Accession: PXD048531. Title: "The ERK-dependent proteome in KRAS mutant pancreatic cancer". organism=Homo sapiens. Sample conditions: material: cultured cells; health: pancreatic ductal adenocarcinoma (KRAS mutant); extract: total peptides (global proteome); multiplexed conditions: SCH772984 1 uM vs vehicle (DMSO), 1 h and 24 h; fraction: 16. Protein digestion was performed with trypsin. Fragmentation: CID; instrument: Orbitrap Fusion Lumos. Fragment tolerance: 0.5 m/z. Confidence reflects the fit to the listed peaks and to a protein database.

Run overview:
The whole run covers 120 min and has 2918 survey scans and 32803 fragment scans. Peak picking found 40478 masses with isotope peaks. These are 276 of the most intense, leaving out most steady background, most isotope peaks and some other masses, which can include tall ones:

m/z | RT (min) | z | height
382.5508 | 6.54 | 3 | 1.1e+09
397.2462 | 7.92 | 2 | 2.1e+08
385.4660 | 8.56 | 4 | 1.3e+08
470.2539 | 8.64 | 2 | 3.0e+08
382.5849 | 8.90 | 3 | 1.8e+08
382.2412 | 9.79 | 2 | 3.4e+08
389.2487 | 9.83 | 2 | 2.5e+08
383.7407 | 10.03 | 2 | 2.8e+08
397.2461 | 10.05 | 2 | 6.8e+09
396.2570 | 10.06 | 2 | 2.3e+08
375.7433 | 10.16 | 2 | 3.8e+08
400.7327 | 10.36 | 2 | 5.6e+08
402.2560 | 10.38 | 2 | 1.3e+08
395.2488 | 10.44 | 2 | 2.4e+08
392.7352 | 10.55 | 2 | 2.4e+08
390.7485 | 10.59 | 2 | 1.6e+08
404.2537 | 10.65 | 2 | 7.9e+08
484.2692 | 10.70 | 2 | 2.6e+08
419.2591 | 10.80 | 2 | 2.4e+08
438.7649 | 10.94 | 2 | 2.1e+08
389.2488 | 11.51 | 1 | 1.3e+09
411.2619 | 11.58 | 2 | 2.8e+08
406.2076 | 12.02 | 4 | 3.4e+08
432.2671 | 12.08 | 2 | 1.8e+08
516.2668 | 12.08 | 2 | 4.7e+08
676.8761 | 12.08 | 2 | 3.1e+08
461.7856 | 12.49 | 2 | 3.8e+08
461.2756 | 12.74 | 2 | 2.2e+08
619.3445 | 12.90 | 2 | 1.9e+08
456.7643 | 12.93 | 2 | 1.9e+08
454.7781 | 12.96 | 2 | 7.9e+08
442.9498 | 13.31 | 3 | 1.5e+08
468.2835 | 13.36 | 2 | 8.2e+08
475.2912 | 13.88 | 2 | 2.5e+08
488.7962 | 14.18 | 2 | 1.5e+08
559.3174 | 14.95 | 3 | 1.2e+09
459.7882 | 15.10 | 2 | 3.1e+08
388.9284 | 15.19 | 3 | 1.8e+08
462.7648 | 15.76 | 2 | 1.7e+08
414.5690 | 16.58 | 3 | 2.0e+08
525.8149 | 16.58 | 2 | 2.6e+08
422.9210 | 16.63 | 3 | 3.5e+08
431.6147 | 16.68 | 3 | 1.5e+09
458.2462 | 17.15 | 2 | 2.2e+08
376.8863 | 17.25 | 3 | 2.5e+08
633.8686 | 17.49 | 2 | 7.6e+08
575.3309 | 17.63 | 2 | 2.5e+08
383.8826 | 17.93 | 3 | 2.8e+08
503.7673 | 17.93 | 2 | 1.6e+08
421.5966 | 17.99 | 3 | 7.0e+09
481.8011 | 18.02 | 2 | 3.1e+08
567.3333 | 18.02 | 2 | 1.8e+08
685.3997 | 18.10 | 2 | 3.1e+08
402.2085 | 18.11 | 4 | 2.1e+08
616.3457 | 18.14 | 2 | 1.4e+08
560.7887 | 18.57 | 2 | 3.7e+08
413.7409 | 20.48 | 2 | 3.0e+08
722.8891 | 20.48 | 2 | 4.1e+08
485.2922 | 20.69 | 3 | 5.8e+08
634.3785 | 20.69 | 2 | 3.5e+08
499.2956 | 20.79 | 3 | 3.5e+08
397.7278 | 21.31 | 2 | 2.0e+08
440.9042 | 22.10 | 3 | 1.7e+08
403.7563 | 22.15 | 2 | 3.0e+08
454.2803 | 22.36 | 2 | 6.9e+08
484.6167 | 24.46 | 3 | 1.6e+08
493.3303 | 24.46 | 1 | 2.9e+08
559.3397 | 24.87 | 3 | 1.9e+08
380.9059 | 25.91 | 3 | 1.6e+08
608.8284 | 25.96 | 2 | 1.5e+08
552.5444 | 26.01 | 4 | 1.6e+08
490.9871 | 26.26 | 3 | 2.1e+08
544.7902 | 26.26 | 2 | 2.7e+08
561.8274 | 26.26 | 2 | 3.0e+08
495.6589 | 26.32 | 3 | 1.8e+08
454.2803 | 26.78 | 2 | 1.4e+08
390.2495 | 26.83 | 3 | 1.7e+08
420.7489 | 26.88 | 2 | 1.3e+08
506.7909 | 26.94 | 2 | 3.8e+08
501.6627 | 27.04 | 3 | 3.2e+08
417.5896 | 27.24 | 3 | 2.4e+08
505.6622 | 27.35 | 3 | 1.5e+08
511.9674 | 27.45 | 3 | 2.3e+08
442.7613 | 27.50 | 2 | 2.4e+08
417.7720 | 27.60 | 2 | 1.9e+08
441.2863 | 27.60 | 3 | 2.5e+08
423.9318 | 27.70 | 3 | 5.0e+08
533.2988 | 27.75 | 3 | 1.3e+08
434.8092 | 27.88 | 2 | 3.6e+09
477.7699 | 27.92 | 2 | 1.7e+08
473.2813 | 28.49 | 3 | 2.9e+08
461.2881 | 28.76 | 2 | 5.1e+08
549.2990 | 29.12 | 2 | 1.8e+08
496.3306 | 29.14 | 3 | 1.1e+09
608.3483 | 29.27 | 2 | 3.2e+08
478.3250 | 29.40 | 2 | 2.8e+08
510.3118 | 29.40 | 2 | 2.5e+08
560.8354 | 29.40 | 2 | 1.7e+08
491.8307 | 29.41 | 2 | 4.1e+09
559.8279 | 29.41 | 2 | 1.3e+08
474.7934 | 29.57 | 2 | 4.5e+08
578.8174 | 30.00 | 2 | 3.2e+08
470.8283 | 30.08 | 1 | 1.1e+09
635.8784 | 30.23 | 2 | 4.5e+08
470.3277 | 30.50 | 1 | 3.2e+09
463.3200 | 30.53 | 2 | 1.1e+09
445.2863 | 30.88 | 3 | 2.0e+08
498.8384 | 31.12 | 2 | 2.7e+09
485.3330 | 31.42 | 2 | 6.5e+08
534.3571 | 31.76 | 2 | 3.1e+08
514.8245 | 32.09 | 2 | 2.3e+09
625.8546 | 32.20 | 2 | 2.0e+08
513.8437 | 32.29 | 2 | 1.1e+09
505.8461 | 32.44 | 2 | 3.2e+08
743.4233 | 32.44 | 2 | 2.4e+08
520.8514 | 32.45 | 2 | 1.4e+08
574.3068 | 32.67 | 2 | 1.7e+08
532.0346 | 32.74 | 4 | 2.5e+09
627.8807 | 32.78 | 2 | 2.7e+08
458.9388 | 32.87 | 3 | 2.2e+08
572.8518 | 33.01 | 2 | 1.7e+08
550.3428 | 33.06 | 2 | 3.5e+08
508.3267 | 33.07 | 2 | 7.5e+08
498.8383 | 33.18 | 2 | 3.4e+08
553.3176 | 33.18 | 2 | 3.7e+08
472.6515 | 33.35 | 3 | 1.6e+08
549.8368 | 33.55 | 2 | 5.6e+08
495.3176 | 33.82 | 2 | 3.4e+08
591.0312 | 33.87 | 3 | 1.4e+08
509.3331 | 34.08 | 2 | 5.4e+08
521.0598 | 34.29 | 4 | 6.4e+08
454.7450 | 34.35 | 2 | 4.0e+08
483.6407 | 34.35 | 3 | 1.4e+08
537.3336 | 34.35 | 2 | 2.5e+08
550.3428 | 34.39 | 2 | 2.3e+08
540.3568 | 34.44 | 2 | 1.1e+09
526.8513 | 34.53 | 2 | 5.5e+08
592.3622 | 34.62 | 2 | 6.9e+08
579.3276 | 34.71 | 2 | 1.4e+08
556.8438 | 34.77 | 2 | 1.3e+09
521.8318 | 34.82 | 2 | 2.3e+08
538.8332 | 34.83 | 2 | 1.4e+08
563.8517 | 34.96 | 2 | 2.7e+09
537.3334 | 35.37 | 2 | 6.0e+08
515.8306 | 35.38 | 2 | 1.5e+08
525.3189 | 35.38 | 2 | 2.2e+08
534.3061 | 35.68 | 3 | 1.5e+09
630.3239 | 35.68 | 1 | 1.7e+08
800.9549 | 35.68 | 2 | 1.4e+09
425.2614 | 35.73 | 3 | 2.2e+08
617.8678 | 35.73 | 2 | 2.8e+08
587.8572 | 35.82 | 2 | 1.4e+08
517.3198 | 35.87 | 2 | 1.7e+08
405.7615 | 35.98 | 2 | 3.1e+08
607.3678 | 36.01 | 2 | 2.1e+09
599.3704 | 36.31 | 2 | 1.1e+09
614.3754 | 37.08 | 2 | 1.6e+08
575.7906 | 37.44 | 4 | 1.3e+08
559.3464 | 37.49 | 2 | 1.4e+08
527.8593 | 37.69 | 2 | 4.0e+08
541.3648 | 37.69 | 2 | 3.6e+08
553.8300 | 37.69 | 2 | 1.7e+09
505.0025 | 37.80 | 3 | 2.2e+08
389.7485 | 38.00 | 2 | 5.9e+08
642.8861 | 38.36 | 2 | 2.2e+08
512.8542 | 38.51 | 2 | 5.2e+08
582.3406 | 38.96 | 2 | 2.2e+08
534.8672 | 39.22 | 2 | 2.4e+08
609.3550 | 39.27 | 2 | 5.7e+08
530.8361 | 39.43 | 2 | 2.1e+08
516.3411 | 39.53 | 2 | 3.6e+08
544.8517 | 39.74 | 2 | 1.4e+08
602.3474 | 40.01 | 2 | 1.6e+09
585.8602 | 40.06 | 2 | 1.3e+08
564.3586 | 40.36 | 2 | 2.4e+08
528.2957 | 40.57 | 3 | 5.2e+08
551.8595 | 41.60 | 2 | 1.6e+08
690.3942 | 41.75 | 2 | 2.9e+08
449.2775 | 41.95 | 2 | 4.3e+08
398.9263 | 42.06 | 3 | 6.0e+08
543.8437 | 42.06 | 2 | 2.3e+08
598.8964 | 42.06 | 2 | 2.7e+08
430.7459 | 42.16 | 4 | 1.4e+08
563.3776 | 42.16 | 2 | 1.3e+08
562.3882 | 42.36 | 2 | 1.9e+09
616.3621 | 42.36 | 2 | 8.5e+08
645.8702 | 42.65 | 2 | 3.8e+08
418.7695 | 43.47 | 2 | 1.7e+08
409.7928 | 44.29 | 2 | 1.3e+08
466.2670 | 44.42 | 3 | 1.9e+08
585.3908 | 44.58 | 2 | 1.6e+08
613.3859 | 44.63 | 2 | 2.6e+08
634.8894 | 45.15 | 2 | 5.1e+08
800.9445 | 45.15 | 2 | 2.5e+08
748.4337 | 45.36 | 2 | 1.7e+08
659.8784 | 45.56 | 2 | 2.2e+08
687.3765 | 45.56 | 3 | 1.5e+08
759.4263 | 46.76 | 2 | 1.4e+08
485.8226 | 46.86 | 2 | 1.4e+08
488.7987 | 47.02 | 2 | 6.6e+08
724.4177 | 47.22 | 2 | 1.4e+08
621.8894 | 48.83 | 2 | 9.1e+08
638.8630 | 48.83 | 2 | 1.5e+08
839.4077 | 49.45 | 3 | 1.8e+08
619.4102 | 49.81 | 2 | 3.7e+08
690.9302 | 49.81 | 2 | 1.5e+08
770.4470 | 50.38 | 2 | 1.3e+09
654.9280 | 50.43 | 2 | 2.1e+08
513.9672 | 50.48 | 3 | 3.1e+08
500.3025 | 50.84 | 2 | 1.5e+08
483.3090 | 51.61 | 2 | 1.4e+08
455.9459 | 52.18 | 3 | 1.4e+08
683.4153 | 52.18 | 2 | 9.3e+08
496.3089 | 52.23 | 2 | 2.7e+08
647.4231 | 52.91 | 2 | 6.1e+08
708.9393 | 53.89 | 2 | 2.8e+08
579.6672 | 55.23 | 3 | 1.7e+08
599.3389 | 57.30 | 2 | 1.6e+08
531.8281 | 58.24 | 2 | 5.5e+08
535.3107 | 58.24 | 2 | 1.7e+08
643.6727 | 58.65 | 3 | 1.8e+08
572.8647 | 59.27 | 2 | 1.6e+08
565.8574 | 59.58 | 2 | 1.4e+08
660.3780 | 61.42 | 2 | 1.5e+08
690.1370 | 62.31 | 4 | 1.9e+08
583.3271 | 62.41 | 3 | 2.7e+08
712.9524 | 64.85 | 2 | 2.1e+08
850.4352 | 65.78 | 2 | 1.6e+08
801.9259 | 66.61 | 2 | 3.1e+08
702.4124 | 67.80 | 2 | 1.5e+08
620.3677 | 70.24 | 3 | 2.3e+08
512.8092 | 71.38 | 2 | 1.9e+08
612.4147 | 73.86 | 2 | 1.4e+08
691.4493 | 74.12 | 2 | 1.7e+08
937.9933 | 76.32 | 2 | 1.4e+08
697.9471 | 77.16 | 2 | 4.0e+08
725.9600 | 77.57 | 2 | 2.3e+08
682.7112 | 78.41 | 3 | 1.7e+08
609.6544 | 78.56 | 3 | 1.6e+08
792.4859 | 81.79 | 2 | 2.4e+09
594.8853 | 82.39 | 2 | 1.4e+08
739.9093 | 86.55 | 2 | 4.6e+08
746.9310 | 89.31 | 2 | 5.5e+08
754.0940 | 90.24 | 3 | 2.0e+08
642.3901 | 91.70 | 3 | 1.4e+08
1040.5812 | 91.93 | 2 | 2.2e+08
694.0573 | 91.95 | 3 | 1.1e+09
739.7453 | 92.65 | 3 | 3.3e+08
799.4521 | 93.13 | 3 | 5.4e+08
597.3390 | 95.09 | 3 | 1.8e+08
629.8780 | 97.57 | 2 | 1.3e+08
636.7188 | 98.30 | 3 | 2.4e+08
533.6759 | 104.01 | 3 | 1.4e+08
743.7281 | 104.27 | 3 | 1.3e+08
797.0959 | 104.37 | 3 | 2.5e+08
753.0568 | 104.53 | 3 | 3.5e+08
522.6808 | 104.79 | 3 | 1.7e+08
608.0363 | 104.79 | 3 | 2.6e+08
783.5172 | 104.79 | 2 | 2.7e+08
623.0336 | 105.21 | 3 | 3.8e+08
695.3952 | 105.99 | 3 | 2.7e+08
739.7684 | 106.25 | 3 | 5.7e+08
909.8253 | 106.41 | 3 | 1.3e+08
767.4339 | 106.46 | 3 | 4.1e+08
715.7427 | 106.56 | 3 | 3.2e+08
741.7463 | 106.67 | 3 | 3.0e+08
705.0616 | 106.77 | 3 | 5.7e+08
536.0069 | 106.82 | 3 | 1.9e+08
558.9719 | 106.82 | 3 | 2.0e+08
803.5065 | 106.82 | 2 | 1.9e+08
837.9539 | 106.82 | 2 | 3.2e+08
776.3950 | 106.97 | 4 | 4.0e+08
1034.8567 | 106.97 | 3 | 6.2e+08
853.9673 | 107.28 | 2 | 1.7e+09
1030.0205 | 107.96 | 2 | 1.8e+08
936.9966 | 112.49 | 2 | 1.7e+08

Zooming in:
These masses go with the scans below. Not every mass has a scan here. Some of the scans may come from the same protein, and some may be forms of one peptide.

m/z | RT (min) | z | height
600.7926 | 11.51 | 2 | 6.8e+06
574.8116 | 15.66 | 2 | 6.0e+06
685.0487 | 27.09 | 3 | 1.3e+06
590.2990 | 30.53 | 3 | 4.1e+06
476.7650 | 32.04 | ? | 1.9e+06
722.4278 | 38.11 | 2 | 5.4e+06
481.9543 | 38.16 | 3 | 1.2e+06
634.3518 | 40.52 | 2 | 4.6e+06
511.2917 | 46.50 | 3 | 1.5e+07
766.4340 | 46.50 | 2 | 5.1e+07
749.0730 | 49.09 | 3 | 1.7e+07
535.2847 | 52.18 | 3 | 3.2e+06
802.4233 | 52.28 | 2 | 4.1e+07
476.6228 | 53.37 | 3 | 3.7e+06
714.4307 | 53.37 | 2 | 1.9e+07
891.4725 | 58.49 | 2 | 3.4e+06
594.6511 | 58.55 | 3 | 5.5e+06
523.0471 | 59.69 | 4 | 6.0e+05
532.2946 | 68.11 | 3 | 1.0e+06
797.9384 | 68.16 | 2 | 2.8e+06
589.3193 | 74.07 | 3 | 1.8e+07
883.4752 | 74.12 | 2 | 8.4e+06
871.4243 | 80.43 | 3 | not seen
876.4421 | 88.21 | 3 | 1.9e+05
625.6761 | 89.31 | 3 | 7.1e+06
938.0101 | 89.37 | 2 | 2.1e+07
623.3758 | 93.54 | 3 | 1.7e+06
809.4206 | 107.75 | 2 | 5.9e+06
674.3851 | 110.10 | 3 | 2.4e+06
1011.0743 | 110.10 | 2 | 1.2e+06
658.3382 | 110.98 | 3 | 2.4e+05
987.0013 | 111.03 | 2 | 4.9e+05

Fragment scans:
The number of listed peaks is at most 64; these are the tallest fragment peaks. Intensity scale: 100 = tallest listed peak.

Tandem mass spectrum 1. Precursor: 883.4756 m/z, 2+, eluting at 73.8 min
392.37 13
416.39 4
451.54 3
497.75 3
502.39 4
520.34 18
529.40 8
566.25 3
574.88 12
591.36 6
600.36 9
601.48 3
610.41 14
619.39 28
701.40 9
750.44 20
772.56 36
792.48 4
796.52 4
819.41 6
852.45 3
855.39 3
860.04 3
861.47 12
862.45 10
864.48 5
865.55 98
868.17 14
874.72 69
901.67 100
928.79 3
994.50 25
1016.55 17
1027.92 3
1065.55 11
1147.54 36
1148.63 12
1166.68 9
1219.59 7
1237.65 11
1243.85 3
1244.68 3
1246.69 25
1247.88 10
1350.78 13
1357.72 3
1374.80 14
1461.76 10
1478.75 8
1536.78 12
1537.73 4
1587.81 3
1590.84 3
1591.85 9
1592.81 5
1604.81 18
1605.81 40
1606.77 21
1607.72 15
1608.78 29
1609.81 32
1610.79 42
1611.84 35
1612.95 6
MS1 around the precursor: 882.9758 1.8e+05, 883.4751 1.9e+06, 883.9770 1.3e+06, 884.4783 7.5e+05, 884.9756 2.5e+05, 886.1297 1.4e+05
Candidates, best first:
1. (+304.21)-SQVMDEATALQLR - 99%
Ion assignments:
- 392.37: b1
- 416.39: y3
- 451.54: y8^2
- 502.39: b2-H2O
- 520.34: b2
- 529.40: y4
- 591.36: a3
- 600.36: y5
- 619.39: b3
- 701.40: y6
- 750.44: b4
- 772.56: y7
- 865.55: b5
- 874.72: precursor-H2O^2
- 901.67: y8
- 994.50: b6
- 1016.55: y9
- 1065.55: b7
- 1147.54: y10
- 1166.68: b8
- 1219.59: b9-H2O
- 1237.65: b9
- 1246.69: y11
- 1247.88: y11 M+1
- 1350.78: b10
- 1357.72: y12-NH3
- 1374.80: y12
- 1461.76: b11-NH3
- 1478.75: b11
- 1591.85: b12
- 1592.81: b12 M+1

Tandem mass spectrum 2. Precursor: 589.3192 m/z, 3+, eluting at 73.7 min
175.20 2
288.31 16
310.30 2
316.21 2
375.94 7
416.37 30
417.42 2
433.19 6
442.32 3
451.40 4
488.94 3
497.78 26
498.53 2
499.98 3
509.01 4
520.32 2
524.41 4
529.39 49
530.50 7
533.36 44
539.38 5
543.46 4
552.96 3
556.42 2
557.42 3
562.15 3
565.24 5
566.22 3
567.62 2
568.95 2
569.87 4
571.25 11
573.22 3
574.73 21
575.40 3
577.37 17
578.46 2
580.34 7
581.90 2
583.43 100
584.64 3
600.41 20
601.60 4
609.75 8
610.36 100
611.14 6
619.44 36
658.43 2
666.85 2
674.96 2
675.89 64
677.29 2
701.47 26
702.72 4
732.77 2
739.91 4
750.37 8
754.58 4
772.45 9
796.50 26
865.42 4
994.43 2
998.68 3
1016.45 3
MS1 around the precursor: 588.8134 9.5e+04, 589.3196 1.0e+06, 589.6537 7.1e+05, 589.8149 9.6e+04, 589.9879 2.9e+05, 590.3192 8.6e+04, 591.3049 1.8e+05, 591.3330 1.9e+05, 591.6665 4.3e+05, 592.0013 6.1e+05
The same neutral mass as scan 1, at another charge and at about the same time. Shared peaks include that scan's b5, b6, y3, y4, y5, y6, y7 and y8^2.
Candidates, best first:
1. (+304.21)-SQVMDEATALQLR - 99%
Ion assignments:
- 175.20: y1
- 288.31: y2
- 416.37: y3
- 417.42: y3 M+1
- 451.40: y8^2
- 497.78: b6^2
- 509.01: y9^2
- 520.32: b2
- 529.39: y4
- 530.50: y4 M+1
- 533.36: b7^2
- 574.73: y10^2 or b8-H2O^2
- 600.41: y5
- 601.60: y5 M+1
- 610.36: b9-H2O^2
- 619.44: b3 or b9^2
- 675.89: b10^2
- 701.47: y6
- 739.91: b11^2
- 750.37: b4
- 772.45: y7
- 796.50: b12^2
- 865.42: b5
- 994.43: b6

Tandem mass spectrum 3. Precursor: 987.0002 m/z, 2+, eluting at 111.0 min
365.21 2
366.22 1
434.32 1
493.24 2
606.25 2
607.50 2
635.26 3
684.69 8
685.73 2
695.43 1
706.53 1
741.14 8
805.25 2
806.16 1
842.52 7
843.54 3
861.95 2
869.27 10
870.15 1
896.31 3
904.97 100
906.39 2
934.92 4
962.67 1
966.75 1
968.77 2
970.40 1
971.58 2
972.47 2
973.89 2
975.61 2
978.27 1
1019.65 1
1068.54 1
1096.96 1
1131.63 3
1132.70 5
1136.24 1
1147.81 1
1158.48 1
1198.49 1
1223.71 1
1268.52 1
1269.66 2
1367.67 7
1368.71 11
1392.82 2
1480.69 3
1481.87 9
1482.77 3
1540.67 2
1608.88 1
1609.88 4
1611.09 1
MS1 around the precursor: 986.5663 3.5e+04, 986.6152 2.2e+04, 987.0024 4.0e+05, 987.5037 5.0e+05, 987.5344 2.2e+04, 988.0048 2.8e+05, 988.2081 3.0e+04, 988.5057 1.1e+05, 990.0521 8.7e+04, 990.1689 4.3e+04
Candidates, best first:
1. (+304.21)-EFNFPEEAVLQQAF - 99%
Ion assignments:
- 493.24: y4
- 606.25: y5
- 842.52: b4
- 843.54: b4 M+1
- 1131.63: y10
- 1367.67: b9
- 1480.69: b10

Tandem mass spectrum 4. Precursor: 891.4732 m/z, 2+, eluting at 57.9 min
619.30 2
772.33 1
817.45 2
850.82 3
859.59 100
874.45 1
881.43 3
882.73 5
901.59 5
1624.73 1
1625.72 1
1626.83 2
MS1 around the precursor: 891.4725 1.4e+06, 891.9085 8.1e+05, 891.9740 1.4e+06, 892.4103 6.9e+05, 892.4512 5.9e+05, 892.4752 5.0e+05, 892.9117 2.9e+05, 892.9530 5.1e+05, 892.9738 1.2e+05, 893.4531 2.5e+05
Compared with scan 1, this peptide measures about 16.00 Da heavier. Shared peaks include that scan's b3 and y8. Shifted by that mass: scan 1's b5 to 881.43.
Candidates, best first:
1. (+304.21)-SQVM(+15.99)DEATALQLR - 90%
Ion assignments:
- 619.30: b3
- 881.43: b5
- 901.59: y8

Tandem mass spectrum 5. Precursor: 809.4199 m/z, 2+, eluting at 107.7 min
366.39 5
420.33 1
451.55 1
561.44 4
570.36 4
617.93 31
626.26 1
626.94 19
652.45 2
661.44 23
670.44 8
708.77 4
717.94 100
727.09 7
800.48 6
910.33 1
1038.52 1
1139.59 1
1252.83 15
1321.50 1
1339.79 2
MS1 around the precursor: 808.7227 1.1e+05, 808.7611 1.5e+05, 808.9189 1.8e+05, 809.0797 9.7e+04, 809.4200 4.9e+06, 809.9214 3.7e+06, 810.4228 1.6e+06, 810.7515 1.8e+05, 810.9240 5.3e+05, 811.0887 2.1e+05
Candidates, best first:
1. (+304.21)-DPYTEQTISLF - 90%
Ion assignments:
- 366.39: y3
- 420.33: b1
- 652.45: a3
- 708.77: y6
- 800.48: precursor-H2O^2
- 1038.52: b6
- 1139.59: b7
- 1252.83: b8
- 1339.79: b9

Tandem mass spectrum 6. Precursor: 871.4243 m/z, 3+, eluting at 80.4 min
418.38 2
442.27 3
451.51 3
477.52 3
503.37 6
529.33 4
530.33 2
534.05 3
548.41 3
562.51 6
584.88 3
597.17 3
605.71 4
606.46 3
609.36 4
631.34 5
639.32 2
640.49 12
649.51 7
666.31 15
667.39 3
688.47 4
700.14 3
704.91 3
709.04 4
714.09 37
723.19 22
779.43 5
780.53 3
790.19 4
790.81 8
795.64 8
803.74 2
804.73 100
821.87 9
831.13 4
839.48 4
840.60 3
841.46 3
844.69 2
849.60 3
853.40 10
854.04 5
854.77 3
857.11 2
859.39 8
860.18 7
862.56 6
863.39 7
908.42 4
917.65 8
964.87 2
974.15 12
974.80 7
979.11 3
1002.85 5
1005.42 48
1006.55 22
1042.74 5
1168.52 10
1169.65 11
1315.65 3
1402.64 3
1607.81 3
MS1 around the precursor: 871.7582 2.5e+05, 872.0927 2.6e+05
Candidates, best first:
1. (+304.21)-HSPPDDLGSSFYPELGPYSSR - 99%
Ion assignments:
- 442.27: b1
- 529.33: b2
- 584.88: y10^2
- 609.36: y5
- 640.49: b10-H2O^2
- 666.31: y6
- 667.39: y6 M+1
- 714.09: b11-H2O^2
- 723.19: b11^2 or b4
- 779.43: y7
- 780.53: y7 M+1
- 804.73: b12^2
- 821.87: y15-NH3^2 or y15-H2O^2
- 853.40: b13^2
- 908.42: y8
- 917.65: b14^2
- 974.15: b15^2
- 1005.42: y9
- 1006.55: y9 M+1
- 1168.52: y10
- 1315.65: y11
- 1402.64: y12
- 1607.81: b12

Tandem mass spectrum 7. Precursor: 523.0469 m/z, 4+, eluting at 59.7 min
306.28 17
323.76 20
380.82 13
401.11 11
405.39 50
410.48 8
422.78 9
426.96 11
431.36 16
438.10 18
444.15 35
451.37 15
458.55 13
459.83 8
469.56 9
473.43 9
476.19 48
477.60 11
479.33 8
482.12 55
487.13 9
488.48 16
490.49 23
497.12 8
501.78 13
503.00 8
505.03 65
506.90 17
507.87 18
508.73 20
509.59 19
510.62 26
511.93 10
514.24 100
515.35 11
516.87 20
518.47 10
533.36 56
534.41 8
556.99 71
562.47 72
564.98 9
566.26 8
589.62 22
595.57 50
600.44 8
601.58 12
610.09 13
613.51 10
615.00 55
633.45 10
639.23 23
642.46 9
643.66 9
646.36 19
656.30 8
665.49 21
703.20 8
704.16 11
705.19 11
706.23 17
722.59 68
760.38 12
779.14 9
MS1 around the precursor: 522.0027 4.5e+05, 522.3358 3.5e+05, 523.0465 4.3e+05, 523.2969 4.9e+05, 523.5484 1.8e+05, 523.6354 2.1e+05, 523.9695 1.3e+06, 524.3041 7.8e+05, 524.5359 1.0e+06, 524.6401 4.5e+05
Candidates, best first:
1. (+304.21)-SLHPHVPGVTNLQVMR - 99%
Ion assignments:
- 306.28: y2
- 405.39: y3
- 410.48: b9^3
- 444.15: b10^3
- 479.33: b6-H2O^2
- 482.12: b11^3
- 533.36: y4
- 534.41: y4 M+1
- 562.47: b13^3
- 595.57: b14^3
- 615.00: b9^2
- 642.46: b3
- 646.36: y5
- 665.49: b10^2
- 722.59: b11^2
- 760.38: y6
- 779.14: b12^2

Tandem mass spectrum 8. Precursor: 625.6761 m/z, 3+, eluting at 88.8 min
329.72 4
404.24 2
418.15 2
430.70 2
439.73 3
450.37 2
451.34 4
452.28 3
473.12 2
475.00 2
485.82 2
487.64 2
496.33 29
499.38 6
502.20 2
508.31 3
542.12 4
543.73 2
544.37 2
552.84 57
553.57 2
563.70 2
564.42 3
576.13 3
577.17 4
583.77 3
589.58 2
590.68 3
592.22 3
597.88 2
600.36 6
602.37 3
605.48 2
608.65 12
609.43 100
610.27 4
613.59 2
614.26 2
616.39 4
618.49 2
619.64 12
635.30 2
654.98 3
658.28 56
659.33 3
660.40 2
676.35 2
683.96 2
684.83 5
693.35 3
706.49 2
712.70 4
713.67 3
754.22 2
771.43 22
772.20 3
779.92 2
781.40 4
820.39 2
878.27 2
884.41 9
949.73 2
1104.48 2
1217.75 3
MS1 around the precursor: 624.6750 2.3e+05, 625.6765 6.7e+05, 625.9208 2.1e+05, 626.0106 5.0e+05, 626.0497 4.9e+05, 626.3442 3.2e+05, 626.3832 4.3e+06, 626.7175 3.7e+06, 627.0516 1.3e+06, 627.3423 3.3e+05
Candidates, best first:
1. (+304.21)-DDGTGQLLLPLSDAR - 99%
Ion assignments:
- 496.33: b7^2
- 499.38: y9^2
- 552.84: b8^2
- 592.22: b3
- 609.43: b9^2
- 619.64: precursor-H2O^3
- 658.28: y6
- 659.33: y6 M+1
- 693.35: b4
- 771.43: y7
- 878.27: b6
- 884.41: y8
- 1104.48: b8
- 1217.75: b9

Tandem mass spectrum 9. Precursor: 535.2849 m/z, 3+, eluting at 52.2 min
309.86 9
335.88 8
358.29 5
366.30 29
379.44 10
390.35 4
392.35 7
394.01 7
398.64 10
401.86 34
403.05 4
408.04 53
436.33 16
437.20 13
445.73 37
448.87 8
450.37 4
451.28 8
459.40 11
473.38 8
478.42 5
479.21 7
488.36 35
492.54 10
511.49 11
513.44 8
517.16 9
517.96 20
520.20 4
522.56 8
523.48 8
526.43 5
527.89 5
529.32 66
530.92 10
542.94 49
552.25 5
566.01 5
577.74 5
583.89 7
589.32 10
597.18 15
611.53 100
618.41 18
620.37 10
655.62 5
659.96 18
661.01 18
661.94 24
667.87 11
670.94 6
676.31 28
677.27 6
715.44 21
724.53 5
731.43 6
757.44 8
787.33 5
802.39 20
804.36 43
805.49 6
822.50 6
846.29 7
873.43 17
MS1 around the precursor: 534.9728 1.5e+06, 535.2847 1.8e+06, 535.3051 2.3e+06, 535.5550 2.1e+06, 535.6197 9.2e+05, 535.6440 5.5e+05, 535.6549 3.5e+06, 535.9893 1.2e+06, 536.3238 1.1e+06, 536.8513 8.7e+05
Candidates, best first:
1. (+304.21)-QQGLASYDYVR - 99%
Ion assignments:
- 358.29: y5^2
- 401.86: y6^2 or b5^2
- 436.33: b6-H2O^2
- 445.73: b6^2
- 517.96: b7-H2O^2
- 529.32: precursor-H2O^3
- 552.25: y4
- 618.41: b3
- 715.44: y5 or b10^2
- 731.43: b4
- 802.39: y6 or b5
- 873.43: y7

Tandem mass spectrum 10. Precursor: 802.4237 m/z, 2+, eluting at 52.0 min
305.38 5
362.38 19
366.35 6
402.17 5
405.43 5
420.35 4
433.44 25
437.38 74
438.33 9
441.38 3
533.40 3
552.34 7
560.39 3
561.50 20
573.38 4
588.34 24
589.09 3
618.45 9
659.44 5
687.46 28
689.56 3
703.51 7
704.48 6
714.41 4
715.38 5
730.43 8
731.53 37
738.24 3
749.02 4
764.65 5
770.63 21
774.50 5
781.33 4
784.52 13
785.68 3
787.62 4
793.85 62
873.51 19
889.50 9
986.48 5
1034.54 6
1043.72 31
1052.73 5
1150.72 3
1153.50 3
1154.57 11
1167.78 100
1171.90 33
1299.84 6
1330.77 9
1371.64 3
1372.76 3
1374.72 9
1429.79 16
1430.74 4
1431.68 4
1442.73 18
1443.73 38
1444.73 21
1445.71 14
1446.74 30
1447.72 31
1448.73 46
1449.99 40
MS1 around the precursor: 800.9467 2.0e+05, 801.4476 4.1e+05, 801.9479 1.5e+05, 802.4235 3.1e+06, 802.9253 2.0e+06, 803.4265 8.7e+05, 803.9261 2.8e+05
Same neutral mass as scan 9, at another charge and at about the same time. Recurring here: that scan's b3, b4, y4 and y7.
Candidates, best first:
1. (+304.21)-QQGLASYDYVR - 99%
Ion assignments:
- 405.43: a1
- 420.35: y3-NH3
- 433.44: b1
- 437.38: y3
- 438.33: y3 M+1
- 533.40: a2
- 552.34: y4
- 561.50: b2
- 618.45: b3
- 703.51: a4
- 714.41: b4-NH3
- 715.38: y5
- 731.53: b4
- 784.52: b5-H2O or y6-H2O
- 793.85: precursor-H2O^2
- 873.51: y7
- 889.50: b6
- 1043.72: y9
- 1052.73: b7
- 1150.72: b8-NH3
- 1154.57: y10-NH3
- 1167.78: b8
- 1171.90: y10
- 1330.77: b9
- 1429.79: b10
- 1430.74: b10 M+1

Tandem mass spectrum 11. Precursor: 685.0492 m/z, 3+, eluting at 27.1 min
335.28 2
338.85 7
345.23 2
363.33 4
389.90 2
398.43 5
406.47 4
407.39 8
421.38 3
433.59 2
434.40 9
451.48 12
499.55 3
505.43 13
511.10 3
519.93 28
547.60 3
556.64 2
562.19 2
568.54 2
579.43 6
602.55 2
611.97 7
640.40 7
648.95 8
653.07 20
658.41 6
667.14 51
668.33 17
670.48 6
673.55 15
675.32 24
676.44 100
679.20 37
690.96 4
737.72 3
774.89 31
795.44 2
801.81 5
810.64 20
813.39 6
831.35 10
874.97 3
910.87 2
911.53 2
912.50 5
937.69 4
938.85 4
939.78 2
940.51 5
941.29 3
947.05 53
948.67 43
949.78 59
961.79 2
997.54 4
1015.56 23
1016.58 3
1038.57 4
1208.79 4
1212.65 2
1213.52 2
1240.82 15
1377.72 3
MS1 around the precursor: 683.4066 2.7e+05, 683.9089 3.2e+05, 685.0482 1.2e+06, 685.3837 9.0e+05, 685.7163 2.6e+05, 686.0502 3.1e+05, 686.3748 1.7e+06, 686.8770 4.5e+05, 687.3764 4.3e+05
Candidates, best first:
1. (+304.21)-EAPATGPSPQHPQK(+304.21) - 99%
Ion assignments:
- 338.85: y3^2
- 406.47: a1
- 407.39: y4^2
- 434.40: b1
- 451.48: y1
- 505.43: b2
- 519.93: y6^2
- 579.43: y2
- 602.55: b3
- 640.40: y9^2
- 673.55: b4
- 676.44: y3
- 679.20: precursor-H2O^3
- 690.96: y10^2
- 774.89: y12^2
- 810.64: y13^2
- 1015.56: b8
- 1016.58: b8 M+1
- 1240.82: b10
- 1377.72: b11

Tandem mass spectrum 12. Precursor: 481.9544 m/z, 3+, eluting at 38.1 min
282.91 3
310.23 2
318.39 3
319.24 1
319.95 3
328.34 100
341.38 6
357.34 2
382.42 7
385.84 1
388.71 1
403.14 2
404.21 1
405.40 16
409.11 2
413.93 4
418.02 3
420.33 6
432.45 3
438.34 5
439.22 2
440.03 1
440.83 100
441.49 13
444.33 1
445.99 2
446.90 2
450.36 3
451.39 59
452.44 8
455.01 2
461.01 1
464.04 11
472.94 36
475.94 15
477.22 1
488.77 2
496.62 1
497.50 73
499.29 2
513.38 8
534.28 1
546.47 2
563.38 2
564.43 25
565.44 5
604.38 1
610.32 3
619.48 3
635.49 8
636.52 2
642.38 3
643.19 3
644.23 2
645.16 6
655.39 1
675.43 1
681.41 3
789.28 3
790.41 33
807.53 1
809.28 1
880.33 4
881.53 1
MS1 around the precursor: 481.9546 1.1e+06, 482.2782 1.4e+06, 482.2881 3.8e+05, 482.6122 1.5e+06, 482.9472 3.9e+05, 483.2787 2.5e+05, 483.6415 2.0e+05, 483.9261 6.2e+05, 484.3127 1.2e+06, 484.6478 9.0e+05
Candidates, best first:
1. (+304.21)-M(+15.99)SAAQALK(+304.21) - 99%
Ion assignments:
- 341.38: b4^2
- 382.42: y4^2
- 405.40: b5^2
- 418.02: y5^2
- 440.83: b6^2
- 451.39: y1
- 452.44: y1 M+1
- 475.94: precursor-H2O^3
- 497.50: b7^2
- 546.47: y2-H2O
- 564.43: y2
- 565.44: y2 M+1
- 610.32: b3
- 635.49: y3
- 636.52: y3 M+1
- 681.41: b4

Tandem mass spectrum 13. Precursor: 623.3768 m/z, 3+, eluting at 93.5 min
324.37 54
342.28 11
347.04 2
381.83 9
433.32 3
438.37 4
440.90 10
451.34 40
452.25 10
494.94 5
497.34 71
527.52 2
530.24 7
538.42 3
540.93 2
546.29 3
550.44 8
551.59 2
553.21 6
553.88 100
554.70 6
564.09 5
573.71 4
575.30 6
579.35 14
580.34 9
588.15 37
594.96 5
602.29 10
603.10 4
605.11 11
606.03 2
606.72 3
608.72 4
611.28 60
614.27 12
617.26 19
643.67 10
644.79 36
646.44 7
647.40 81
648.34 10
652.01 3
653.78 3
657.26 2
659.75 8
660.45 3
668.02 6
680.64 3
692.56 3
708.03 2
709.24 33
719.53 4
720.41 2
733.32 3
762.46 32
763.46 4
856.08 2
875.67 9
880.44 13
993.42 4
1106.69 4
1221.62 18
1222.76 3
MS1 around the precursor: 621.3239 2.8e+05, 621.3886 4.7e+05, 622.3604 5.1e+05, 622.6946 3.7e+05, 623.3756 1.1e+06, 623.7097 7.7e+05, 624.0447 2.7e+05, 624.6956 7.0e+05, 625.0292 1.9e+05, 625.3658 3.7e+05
Candidates, best first:
1. (+304.21)-QAATGFLLDPVK(+304.21) - 99%
Ion assignments:
- 324.37: y3^2
- 381.83: y4^2
- 438.37: y5^2
- 440.90: b6^2
- 451.34: y1
- 452.25: y1 M+1
- 494.94: y6^2
- 497.34: b7^2
- 550.44: y2
- 551.59: y2 M+1
- 553.88: b8^2
- 575.30: b3
- 602.29: b9-H2O^2
- 611.28: b9^2
- 617.26: precursor-H2O^3
- 647.40: y3
- 648.34: y3 M+1
- 709.24: b11^2
- 733.32: b5
- 762.46: y4
- 763.46: y4 M+1
- 875.67: y5
- 880.44: b6
- 1106.69: b8
- 1221.62: b9
- 1222.76: b9 M+1

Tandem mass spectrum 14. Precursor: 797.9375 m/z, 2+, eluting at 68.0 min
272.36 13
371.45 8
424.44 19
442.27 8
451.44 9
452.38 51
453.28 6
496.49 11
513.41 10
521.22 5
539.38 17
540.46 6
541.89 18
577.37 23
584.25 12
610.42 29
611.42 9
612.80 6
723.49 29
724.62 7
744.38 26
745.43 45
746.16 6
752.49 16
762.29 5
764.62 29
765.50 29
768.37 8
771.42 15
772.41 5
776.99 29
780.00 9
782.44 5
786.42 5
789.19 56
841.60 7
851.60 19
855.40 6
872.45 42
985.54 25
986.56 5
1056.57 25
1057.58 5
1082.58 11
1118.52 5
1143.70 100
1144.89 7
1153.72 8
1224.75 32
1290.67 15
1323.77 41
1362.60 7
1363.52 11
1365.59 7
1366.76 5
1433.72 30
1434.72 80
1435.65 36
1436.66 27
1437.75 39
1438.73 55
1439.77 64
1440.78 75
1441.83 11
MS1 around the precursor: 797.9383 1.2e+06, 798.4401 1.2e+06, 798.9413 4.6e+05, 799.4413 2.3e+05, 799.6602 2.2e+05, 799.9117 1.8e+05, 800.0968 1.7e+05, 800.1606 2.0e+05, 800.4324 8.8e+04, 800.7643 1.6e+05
Candidates, best first:
1. (+304.21)-FSAIQC(+57.02)AAAVPR - 99%
Ion assignments:
- 272.36: y2
- 371.45: y3
- 424.44: a1
- 442.27: y4
- 452.38: b1
- 453.28: b1 M+1
- 513.41: y5
- 521.22: b2-H2O
- 539.38: b2
- 540.46: b2 M+1
- 610.42: b3
- 611.42: b3 M+1
- 723.49: b4
- 724.62: b4 M+1
- 744.38: y7
- 789.19: precursor-H2O^2
- 851.60: b5
- 855.40: y8-NH3
- 872.45: y8
- 985.54: y9
- 986.56: y9 M+1
- 1056.57: y10
- 1057.58: y10 M+1
- 1082.58: b7
- 1143.70: y11
- 1144.89: y11 M+1
- 1153.72: b8
- 1224.75: b9
- 1323.77: b10

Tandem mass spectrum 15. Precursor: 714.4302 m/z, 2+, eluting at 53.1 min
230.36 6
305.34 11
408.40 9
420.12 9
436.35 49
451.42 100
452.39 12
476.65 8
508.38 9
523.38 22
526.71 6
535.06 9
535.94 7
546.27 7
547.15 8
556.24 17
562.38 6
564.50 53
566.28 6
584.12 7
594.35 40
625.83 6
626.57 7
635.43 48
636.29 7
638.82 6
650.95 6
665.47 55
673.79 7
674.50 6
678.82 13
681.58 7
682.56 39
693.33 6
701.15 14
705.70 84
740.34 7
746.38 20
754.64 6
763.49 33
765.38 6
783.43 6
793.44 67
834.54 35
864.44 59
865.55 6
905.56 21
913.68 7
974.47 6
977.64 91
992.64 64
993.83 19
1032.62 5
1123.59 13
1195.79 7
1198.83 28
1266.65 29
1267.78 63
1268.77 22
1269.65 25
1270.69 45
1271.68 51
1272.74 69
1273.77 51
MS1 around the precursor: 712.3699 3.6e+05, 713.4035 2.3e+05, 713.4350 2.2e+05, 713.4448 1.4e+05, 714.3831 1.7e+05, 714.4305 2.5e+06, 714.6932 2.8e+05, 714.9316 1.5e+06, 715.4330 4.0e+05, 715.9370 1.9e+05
Against scan 12, the neutral mass is about 16.00 Da lighter. Shared peaks include scan 12's y1, y2 and y3. Moved by the same mass: scan 12's b3 to 594.35, b4 to 665.47.
Candidates, best first:
1. (+304.21)-MSAAQALK(+304.21) - 99%
Ion assignments:
- 408.40: a1
- 436.35: b1
- 451.42: y1
- 452.39: y1 M+1
- 523.38: b2
- 564.50: y2
- 566.28: a3
- 594.35: b3
- 635.43: y3
- 636.29: y3 M+1
- 665.47: b4
- 705.70: precursor-H2O^2
- 763.49: y4
- 765.38: a5
- 793.44: b5
- 834.54: y5
- 864.44: b6
- 865.55: b6 M+1
- 905.56: y6
- 977.64: b7
- 992.64: y7
- 993.83: y7 M+1

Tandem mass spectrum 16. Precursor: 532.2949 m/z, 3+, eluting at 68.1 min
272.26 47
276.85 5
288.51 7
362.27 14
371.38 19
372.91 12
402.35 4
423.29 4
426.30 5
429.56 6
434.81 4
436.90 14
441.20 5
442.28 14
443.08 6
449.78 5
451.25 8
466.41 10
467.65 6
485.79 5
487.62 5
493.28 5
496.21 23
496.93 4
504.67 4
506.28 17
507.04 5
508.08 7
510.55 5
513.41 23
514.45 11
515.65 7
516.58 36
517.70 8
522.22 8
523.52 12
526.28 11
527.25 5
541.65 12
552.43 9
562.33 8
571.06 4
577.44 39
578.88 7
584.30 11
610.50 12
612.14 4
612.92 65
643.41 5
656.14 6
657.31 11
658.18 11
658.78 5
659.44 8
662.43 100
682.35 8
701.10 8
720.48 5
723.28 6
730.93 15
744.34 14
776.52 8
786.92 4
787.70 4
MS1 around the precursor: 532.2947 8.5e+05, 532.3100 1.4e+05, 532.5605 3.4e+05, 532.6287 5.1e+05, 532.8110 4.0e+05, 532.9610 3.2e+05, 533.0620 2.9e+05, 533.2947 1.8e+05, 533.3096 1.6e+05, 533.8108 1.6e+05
The same neutral mass as scan 14, at another charge and at about the same time. The peaks in common include that scan's b3, y2, y3, y4, y5 and y7.
Candidates, best first:
1. (+304.21)-FSAIQC(+57.02)AAAVPR - 99%
Ion assignments:
- 272.26: y2
- 371.38: y3
- 372.91: y7^2
- 436.90: y8^2
- 442.28: y4
- 506.28: b6^2
- 513.41: y5
- 577.44: b8^2
- 584.30: y6
- 610.50: b3
- 612.92: b9^2
- 662.43: b10^2
- 744.34: y7

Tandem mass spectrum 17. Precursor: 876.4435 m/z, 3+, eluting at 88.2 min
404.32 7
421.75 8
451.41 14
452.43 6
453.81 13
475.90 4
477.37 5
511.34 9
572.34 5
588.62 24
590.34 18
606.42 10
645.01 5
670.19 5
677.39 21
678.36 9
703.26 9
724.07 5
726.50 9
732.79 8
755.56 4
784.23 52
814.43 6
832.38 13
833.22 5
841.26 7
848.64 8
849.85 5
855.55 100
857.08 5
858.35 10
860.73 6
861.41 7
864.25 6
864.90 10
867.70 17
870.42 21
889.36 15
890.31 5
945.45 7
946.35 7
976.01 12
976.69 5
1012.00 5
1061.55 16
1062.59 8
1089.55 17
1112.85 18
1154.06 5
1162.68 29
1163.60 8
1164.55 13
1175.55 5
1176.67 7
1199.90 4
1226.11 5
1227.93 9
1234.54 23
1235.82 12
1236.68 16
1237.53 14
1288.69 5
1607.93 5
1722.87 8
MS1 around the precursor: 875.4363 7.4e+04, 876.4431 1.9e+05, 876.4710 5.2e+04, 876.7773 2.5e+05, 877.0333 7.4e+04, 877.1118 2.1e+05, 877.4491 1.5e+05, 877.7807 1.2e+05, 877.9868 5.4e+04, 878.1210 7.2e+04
Candidates, best first:
1. (+304.21)-VAMAPDGN(+0.98)GGLYC(+57.02)ALEDHK(+304.21) - 98%
Ion assignments:
- 404.32: b1
- 451.41: y1
- 452.43: y1 M+1
- 588.62: b10^2 or y2
- 606.42: b3
- 677.39: b4
- 678.36: b4 M+1
- 703.26: y3
- 726.50: b12^2
- 755.56: y10^2
- 784.23: y11^2
- 814.43: y4-H2O
- 832.38: y4
- 833.22: y4 M+1
- 889.36: b6 or b15-H2O^2
- 945.45: y5
- 946.35: b7
- 976.01: y15^2
- 1061.55: b8
- 1062.59: b8 M+1
- 1112.85: y18^2
- 1175.55: b10
- 1176.67: y7
- 1288.69: b11

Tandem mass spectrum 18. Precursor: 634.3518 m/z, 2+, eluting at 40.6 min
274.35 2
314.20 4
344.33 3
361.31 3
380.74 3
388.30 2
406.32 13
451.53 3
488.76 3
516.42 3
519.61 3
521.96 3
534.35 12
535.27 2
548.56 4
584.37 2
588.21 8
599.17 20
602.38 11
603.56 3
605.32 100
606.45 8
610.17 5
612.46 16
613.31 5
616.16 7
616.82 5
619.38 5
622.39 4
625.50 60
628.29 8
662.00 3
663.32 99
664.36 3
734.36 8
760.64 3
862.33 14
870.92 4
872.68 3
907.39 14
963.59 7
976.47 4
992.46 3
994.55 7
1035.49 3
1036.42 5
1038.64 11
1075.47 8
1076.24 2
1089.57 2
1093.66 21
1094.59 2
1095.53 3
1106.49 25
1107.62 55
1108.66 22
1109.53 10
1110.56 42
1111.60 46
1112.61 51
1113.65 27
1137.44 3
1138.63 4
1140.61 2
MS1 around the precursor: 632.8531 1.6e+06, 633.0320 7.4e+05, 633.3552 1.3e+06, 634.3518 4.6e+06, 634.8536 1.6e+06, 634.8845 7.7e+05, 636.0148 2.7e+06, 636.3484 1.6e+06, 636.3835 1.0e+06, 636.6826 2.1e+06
Candidates, best first:
1. (+304.21)-TQEPFSVR - 99%
Ion assignments:
- 274.35: y2
- 361.31: y3
- 406.32: b1
- 516.42: b2-H2O
- 534.35: b2
- 535.27: b2 M+1
- 588.21: y5-NH3
- 605.32: y5
- 606.45: y5 M+1
- 625.50: precursor-H2O^2
- 663.32: b3
- 664.36: b3 M+1
- 734.36: y6
- 862.33: y7
- 907.39: b5
- 976.47: b6-H2O
- 994.55: b6
- 1075.47: b7-H2O
- 1093.66: b7
- 1094.59: b7 M+1

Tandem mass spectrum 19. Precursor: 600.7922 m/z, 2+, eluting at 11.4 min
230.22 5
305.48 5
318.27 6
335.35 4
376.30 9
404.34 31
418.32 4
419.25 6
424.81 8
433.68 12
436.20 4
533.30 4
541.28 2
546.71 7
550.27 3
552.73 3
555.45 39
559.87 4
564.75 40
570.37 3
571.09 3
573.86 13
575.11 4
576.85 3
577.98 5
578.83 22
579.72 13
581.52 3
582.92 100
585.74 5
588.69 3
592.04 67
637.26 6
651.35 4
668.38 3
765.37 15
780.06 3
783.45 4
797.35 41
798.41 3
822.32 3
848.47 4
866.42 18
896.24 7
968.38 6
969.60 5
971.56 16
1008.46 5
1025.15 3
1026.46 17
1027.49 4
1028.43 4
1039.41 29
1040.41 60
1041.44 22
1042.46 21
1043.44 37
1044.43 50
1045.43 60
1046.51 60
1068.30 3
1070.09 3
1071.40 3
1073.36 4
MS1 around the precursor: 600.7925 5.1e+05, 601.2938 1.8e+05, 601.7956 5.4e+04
Candidates, best first:
1. (+304.21)-VC(+57.02)SNTC(+57.02)R - 99%
Ion assignments:
- 376.30: a1
- 404.34: b1
- 419.25: y3-NH3
- 436.20: y3
- 533.30: y4-NH3
- 550.27: y4
- 592.04: precursor-H2O^2
- 637.26: y5
- 651.35: b3
- 765.37: b4
- 797.35: y6
- 798.41: y6 M+1
- 848.47: b5-H2O
- 866.42: b5
- 1008.46: b6-H2O
- 1026.46: b6
- 1027.49: b6 M+1

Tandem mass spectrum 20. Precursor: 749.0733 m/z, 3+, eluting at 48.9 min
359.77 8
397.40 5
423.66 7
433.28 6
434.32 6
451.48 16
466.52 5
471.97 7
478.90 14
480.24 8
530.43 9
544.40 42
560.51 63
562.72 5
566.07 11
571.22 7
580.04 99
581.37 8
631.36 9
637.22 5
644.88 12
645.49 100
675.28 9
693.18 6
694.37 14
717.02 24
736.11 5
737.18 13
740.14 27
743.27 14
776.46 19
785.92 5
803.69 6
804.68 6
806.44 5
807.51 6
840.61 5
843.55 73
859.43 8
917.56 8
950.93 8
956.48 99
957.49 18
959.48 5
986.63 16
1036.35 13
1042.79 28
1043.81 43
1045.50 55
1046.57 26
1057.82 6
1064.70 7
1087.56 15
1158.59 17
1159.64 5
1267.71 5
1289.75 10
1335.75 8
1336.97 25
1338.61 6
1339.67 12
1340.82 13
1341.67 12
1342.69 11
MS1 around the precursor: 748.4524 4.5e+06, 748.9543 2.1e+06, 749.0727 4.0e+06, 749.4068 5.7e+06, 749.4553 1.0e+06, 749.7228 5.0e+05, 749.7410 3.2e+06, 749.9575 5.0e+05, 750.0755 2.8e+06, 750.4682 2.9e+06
Candidates, best first:
1. (+304.21)-RQEQIQAMPLADSQAVR - 99%
Ion assignments:
- 359.77: b3^2
- 423.66: b4^2
- 433.28: a1
- 478.90: y9^2
- 480.24: b5^2
- 544.40: y10^2 or b6^2
- 560.51: y5
- 580.04: y11^2 or b7^2
- 645.49: b8^2
- 675.28: y6
- 694.37: b9^2
- 743.27: precursor-H2O^3
- 785.92: b11^2
- 843.55: b12^2
- 859.43: y8
- 950.93: b14^2
- 956.48: y9
- 957.49: y9 M+1
- 959.48: b5
- 986.63: b15^2
- 1036.35: b16^2
- 1087.56: y10 or b6
- 1158.59: y11 or b7
- 1289.75: b8

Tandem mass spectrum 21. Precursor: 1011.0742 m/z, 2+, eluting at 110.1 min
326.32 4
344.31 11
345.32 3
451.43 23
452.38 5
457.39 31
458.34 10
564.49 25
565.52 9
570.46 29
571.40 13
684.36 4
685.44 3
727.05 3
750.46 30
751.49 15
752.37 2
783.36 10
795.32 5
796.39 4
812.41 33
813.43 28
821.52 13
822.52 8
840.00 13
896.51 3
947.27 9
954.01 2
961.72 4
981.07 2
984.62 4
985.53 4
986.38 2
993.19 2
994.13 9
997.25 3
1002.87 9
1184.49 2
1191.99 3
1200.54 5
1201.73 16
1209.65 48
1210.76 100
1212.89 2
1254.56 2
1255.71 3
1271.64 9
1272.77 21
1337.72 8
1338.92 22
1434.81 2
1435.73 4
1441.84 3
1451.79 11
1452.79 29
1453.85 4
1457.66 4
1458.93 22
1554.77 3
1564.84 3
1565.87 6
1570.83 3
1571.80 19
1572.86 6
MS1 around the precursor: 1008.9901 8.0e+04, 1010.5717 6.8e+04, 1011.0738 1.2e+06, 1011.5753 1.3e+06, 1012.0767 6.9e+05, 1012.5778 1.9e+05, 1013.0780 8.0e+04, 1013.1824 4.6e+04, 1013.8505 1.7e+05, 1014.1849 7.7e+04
Candidates, best first:
1. (+42.01)-STLLINQPQYAWLK(+304.21) - 99%
Ion assignments:
- 326.32: b3-H2O
- 344.31: b3
- 451.43: y1
- 452.38: y1 M+1
- 457.39: b4
- 458.34: b4 M+1
- 564.49: y2
- 565.52: y2 M+1
- 570.46: b5
- 571.40: b5 M+1
- 684.36: b6
- 750.46: y3
- 751.49: y3 M+1
- 783.36: y10^2
- 795.32: b7-NH3
- 812.41: b7
- 821.52: y4
- 822.52: y4 M+1
- 984.62: y5
- 1200.54: b10
- 1209.65: y7
- 1254.56: b11-NH3
- 1271.64: b11
- 1337.72: y8
- 1434.81: y9-NH3
- 1451.79: y9
- 1457.66: b12
- 1564.84: y10
- 1570.83: b13

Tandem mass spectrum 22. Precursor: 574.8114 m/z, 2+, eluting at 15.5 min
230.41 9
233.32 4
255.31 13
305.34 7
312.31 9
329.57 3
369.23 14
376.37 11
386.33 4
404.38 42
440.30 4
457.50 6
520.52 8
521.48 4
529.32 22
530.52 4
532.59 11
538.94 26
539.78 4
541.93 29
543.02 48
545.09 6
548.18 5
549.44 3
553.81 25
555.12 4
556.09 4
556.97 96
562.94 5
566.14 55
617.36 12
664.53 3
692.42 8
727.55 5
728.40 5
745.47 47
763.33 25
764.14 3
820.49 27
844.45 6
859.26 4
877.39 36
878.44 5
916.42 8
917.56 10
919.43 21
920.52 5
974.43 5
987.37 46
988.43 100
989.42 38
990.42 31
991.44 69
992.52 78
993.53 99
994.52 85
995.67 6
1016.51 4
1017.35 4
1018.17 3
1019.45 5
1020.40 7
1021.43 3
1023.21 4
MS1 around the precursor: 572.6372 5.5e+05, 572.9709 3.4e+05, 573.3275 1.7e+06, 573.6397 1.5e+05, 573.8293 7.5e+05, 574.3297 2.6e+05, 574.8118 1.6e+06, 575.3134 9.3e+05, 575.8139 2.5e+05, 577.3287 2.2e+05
Candidates, best first:
1. (+304.21)-VQC(+57.02)AGGPR - 99%
Ion assignments:
- 255.31: y2-NH3
- 312.31: y3-NH3
- 369.23: y4-NH3
- 376.37: a1
- 386.33: y4
- 404.38: b1
- 440.30: y5-NH3
- 457.50: y5
- 532.59: b2
- 566.14: precursor-H2O^2
- 617.36: y6
- 664.53: a3
- 692.42: b3
- 745.47: y7
- 763.33: b4
- 764.14: b4 M+1
- 820.49: b5
- 877.39: b6
- 878.44: b6 M+1
- 974.43: b7

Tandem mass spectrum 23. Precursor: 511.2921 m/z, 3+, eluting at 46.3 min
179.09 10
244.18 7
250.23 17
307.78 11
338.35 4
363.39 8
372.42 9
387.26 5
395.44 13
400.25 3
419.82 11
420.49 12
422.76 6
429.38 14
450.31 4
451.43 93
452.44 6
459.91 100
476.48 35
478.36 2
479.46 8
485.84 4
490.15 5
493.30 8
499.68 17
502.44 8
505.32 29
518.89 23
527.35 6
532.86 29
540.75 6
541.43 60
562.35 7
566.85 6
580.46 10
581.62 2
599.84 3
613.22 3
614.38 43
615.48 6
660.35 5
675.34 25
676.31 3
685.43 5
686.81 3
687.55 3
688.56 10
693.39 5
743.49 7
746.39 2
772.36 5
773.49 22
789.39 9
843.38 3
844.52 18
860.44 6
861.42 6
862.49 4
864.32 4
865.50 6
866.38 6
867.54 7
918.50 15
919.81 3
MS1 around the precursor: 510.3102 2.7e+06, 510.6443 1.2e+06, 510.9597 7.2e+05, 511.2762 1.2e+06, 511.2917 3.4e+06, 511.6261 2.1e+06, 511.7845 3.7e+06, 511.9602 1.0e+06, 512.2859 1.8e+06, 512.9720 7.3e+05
Candidates, best first:
1. (+304.21)-EQLNEYK(+304.21) - 98%
Ion assignments:
- 307.78: y2^2
- 372.42: y3^2
- 395.44: b4^2
- 429.38: y4^2
- 451.43: y1
- 452.44: y1 M+1
- 459.91: b5^2
- 485.84: y5^2
- 505.32: precursor-H2O^3
- 541.43: b6^2
- 562.35: b2
- 614.38: y2
- 615.48: y2 M+1
- 675.34: b3
- 676.31: b3 M+1
- 743.49: y3
- 772.36: b4-NH3
- 789.39: b4
- 918.50: b5

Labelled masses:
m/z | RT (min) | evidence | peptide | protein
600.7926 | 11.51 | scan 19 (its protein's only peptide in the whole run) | (+304.21)-VC(+57.02)SNTC(+57.02)R | GMEB1 (or a close relative) (rests on one peptide)
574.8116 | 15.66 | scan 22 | (+304.21)-VQC(+57.02)AGGPR | PPP6R1
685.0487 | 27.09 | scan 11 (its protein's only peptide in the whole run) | (+304.21)-EAPATGPSPQHPQK(+304.21) | SHARPIN (rests on one peptide)
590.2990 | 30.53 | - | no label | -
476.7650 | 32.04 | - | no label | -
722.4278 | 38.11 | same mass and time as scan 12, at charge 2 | (+304.21)-M(+15.99)SAAQALK(+304.21) | PLEC
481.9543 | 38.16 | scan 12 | (+304.21)-M(+15.99)SAAQALK(+304.21) | PLEC
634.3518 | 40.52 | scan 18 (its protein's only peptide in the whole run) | (+304.21)-TQEPFSVR | RNGTT (rests on one peptide)
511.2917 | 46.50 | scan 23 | (+304.21)-EQLNEYK(+304.21) | PLEC
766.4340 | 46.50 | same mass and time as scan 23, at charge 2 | (+304.21)-EQLNEYK(+304.21) | PLEC
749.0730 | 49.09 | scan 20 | (+304.21)-RQEQIQAMPLADSQAVR | PLEC
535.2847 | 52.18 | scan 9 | (+304.21)-QQGLASYDYVR | PLEC
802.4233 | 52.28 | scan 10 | (+304.21)-QQGLASYDYVR | PLEC
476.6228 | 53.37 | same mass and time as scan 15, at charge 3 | (+304.21)-MSAAQALK(+304.21) | PLEC
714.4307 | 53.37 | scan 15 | (+304.21)-MSAAQALK(+304.21) | PLEC
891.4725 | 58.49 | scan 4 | (+304.21)-SQVM(+15.99)DEATALQLR | PLEC
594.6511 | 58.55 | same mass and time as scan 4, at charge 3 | (+304.21)-SQVM(+15.99)DEATALQLR | PLEC
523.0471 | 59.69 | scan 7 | (+304.21)-SLHPHVPGVTNLQVMR | PLEC
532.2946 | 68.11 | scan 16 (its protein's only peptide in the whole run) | (+304.21)-FSAIQC(+57.02)AAAVPR | POLD3 (rests on one peptide)
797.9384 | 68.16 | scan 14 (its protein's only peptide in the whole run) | (+304.21)-FSAIQC(+57.02)AAAVPR | POLD3 (rests on one peptide)
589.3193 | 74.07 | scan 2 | (+304.21)-SQVMDEATALQLR | PLEC
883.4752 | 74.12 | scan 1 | (+304.21)-SQVMDEATALQLR | PLEC
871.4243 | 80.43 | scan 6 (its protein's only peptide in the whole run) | (+304.21)-HSPPDDLGSSFYPELGPYSSR | MANEAL (rests on one peptide)
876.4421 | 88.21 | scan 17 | (+304.21)-VAMAPDGN(+0.98)GGLYC(+57.02)ALEDHK(+304.21) | UAP1L1
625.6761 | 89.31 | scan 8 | (+304.21)-DDGTGQLLLPLSDAR | PLEC
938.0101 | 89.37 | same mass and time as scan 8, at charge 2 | (+304.21)-DDGTGQLLLPLSDAR | PLEC
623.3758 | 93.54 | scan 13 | (+304.21)-QAATGFLLDPVK(+304.21) | PLEC
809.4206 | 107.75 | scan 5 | (+304.21)-DPYTEQTISLF | PLEC
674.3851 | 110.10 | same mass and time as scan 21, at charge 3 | (+42.01)-STLLINQPQYAWLK(+304.21) | ALDH7A1
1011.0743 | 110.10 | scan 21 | (+42.01)-STLLINQPQYAWLK(+304.21) | ALDH7A1
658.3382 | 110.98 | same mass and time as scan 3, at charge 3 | (+304.21)-EFNFPEEAVLQQAF | PPP6R1
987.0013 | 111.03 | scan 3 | (+304.21)-EFNFPEEAVLQQAF | PPP6R1

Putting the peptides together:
- Scans 1, 2, 4, 5, 7, 8, 9, 10, 12, 13, 15, 20 and 23: 9 peptides of Plectin (PLEC, Q15149). These scans cover residues 35-50, 909-915, 1366-1382, 3771-3781, 3864-3875, 3910-3920, 4004-4018, 4037-4049 and 4505-4512 of its 4684 residues.
- Scans 3 and 22: 2 peptides of Serine/threonine-protein phosphatase 6 regulatory subunit 1 (PPP6R1, Q9UPN7). These scans cover residues 453-460 and 540-553 of its 881 residues.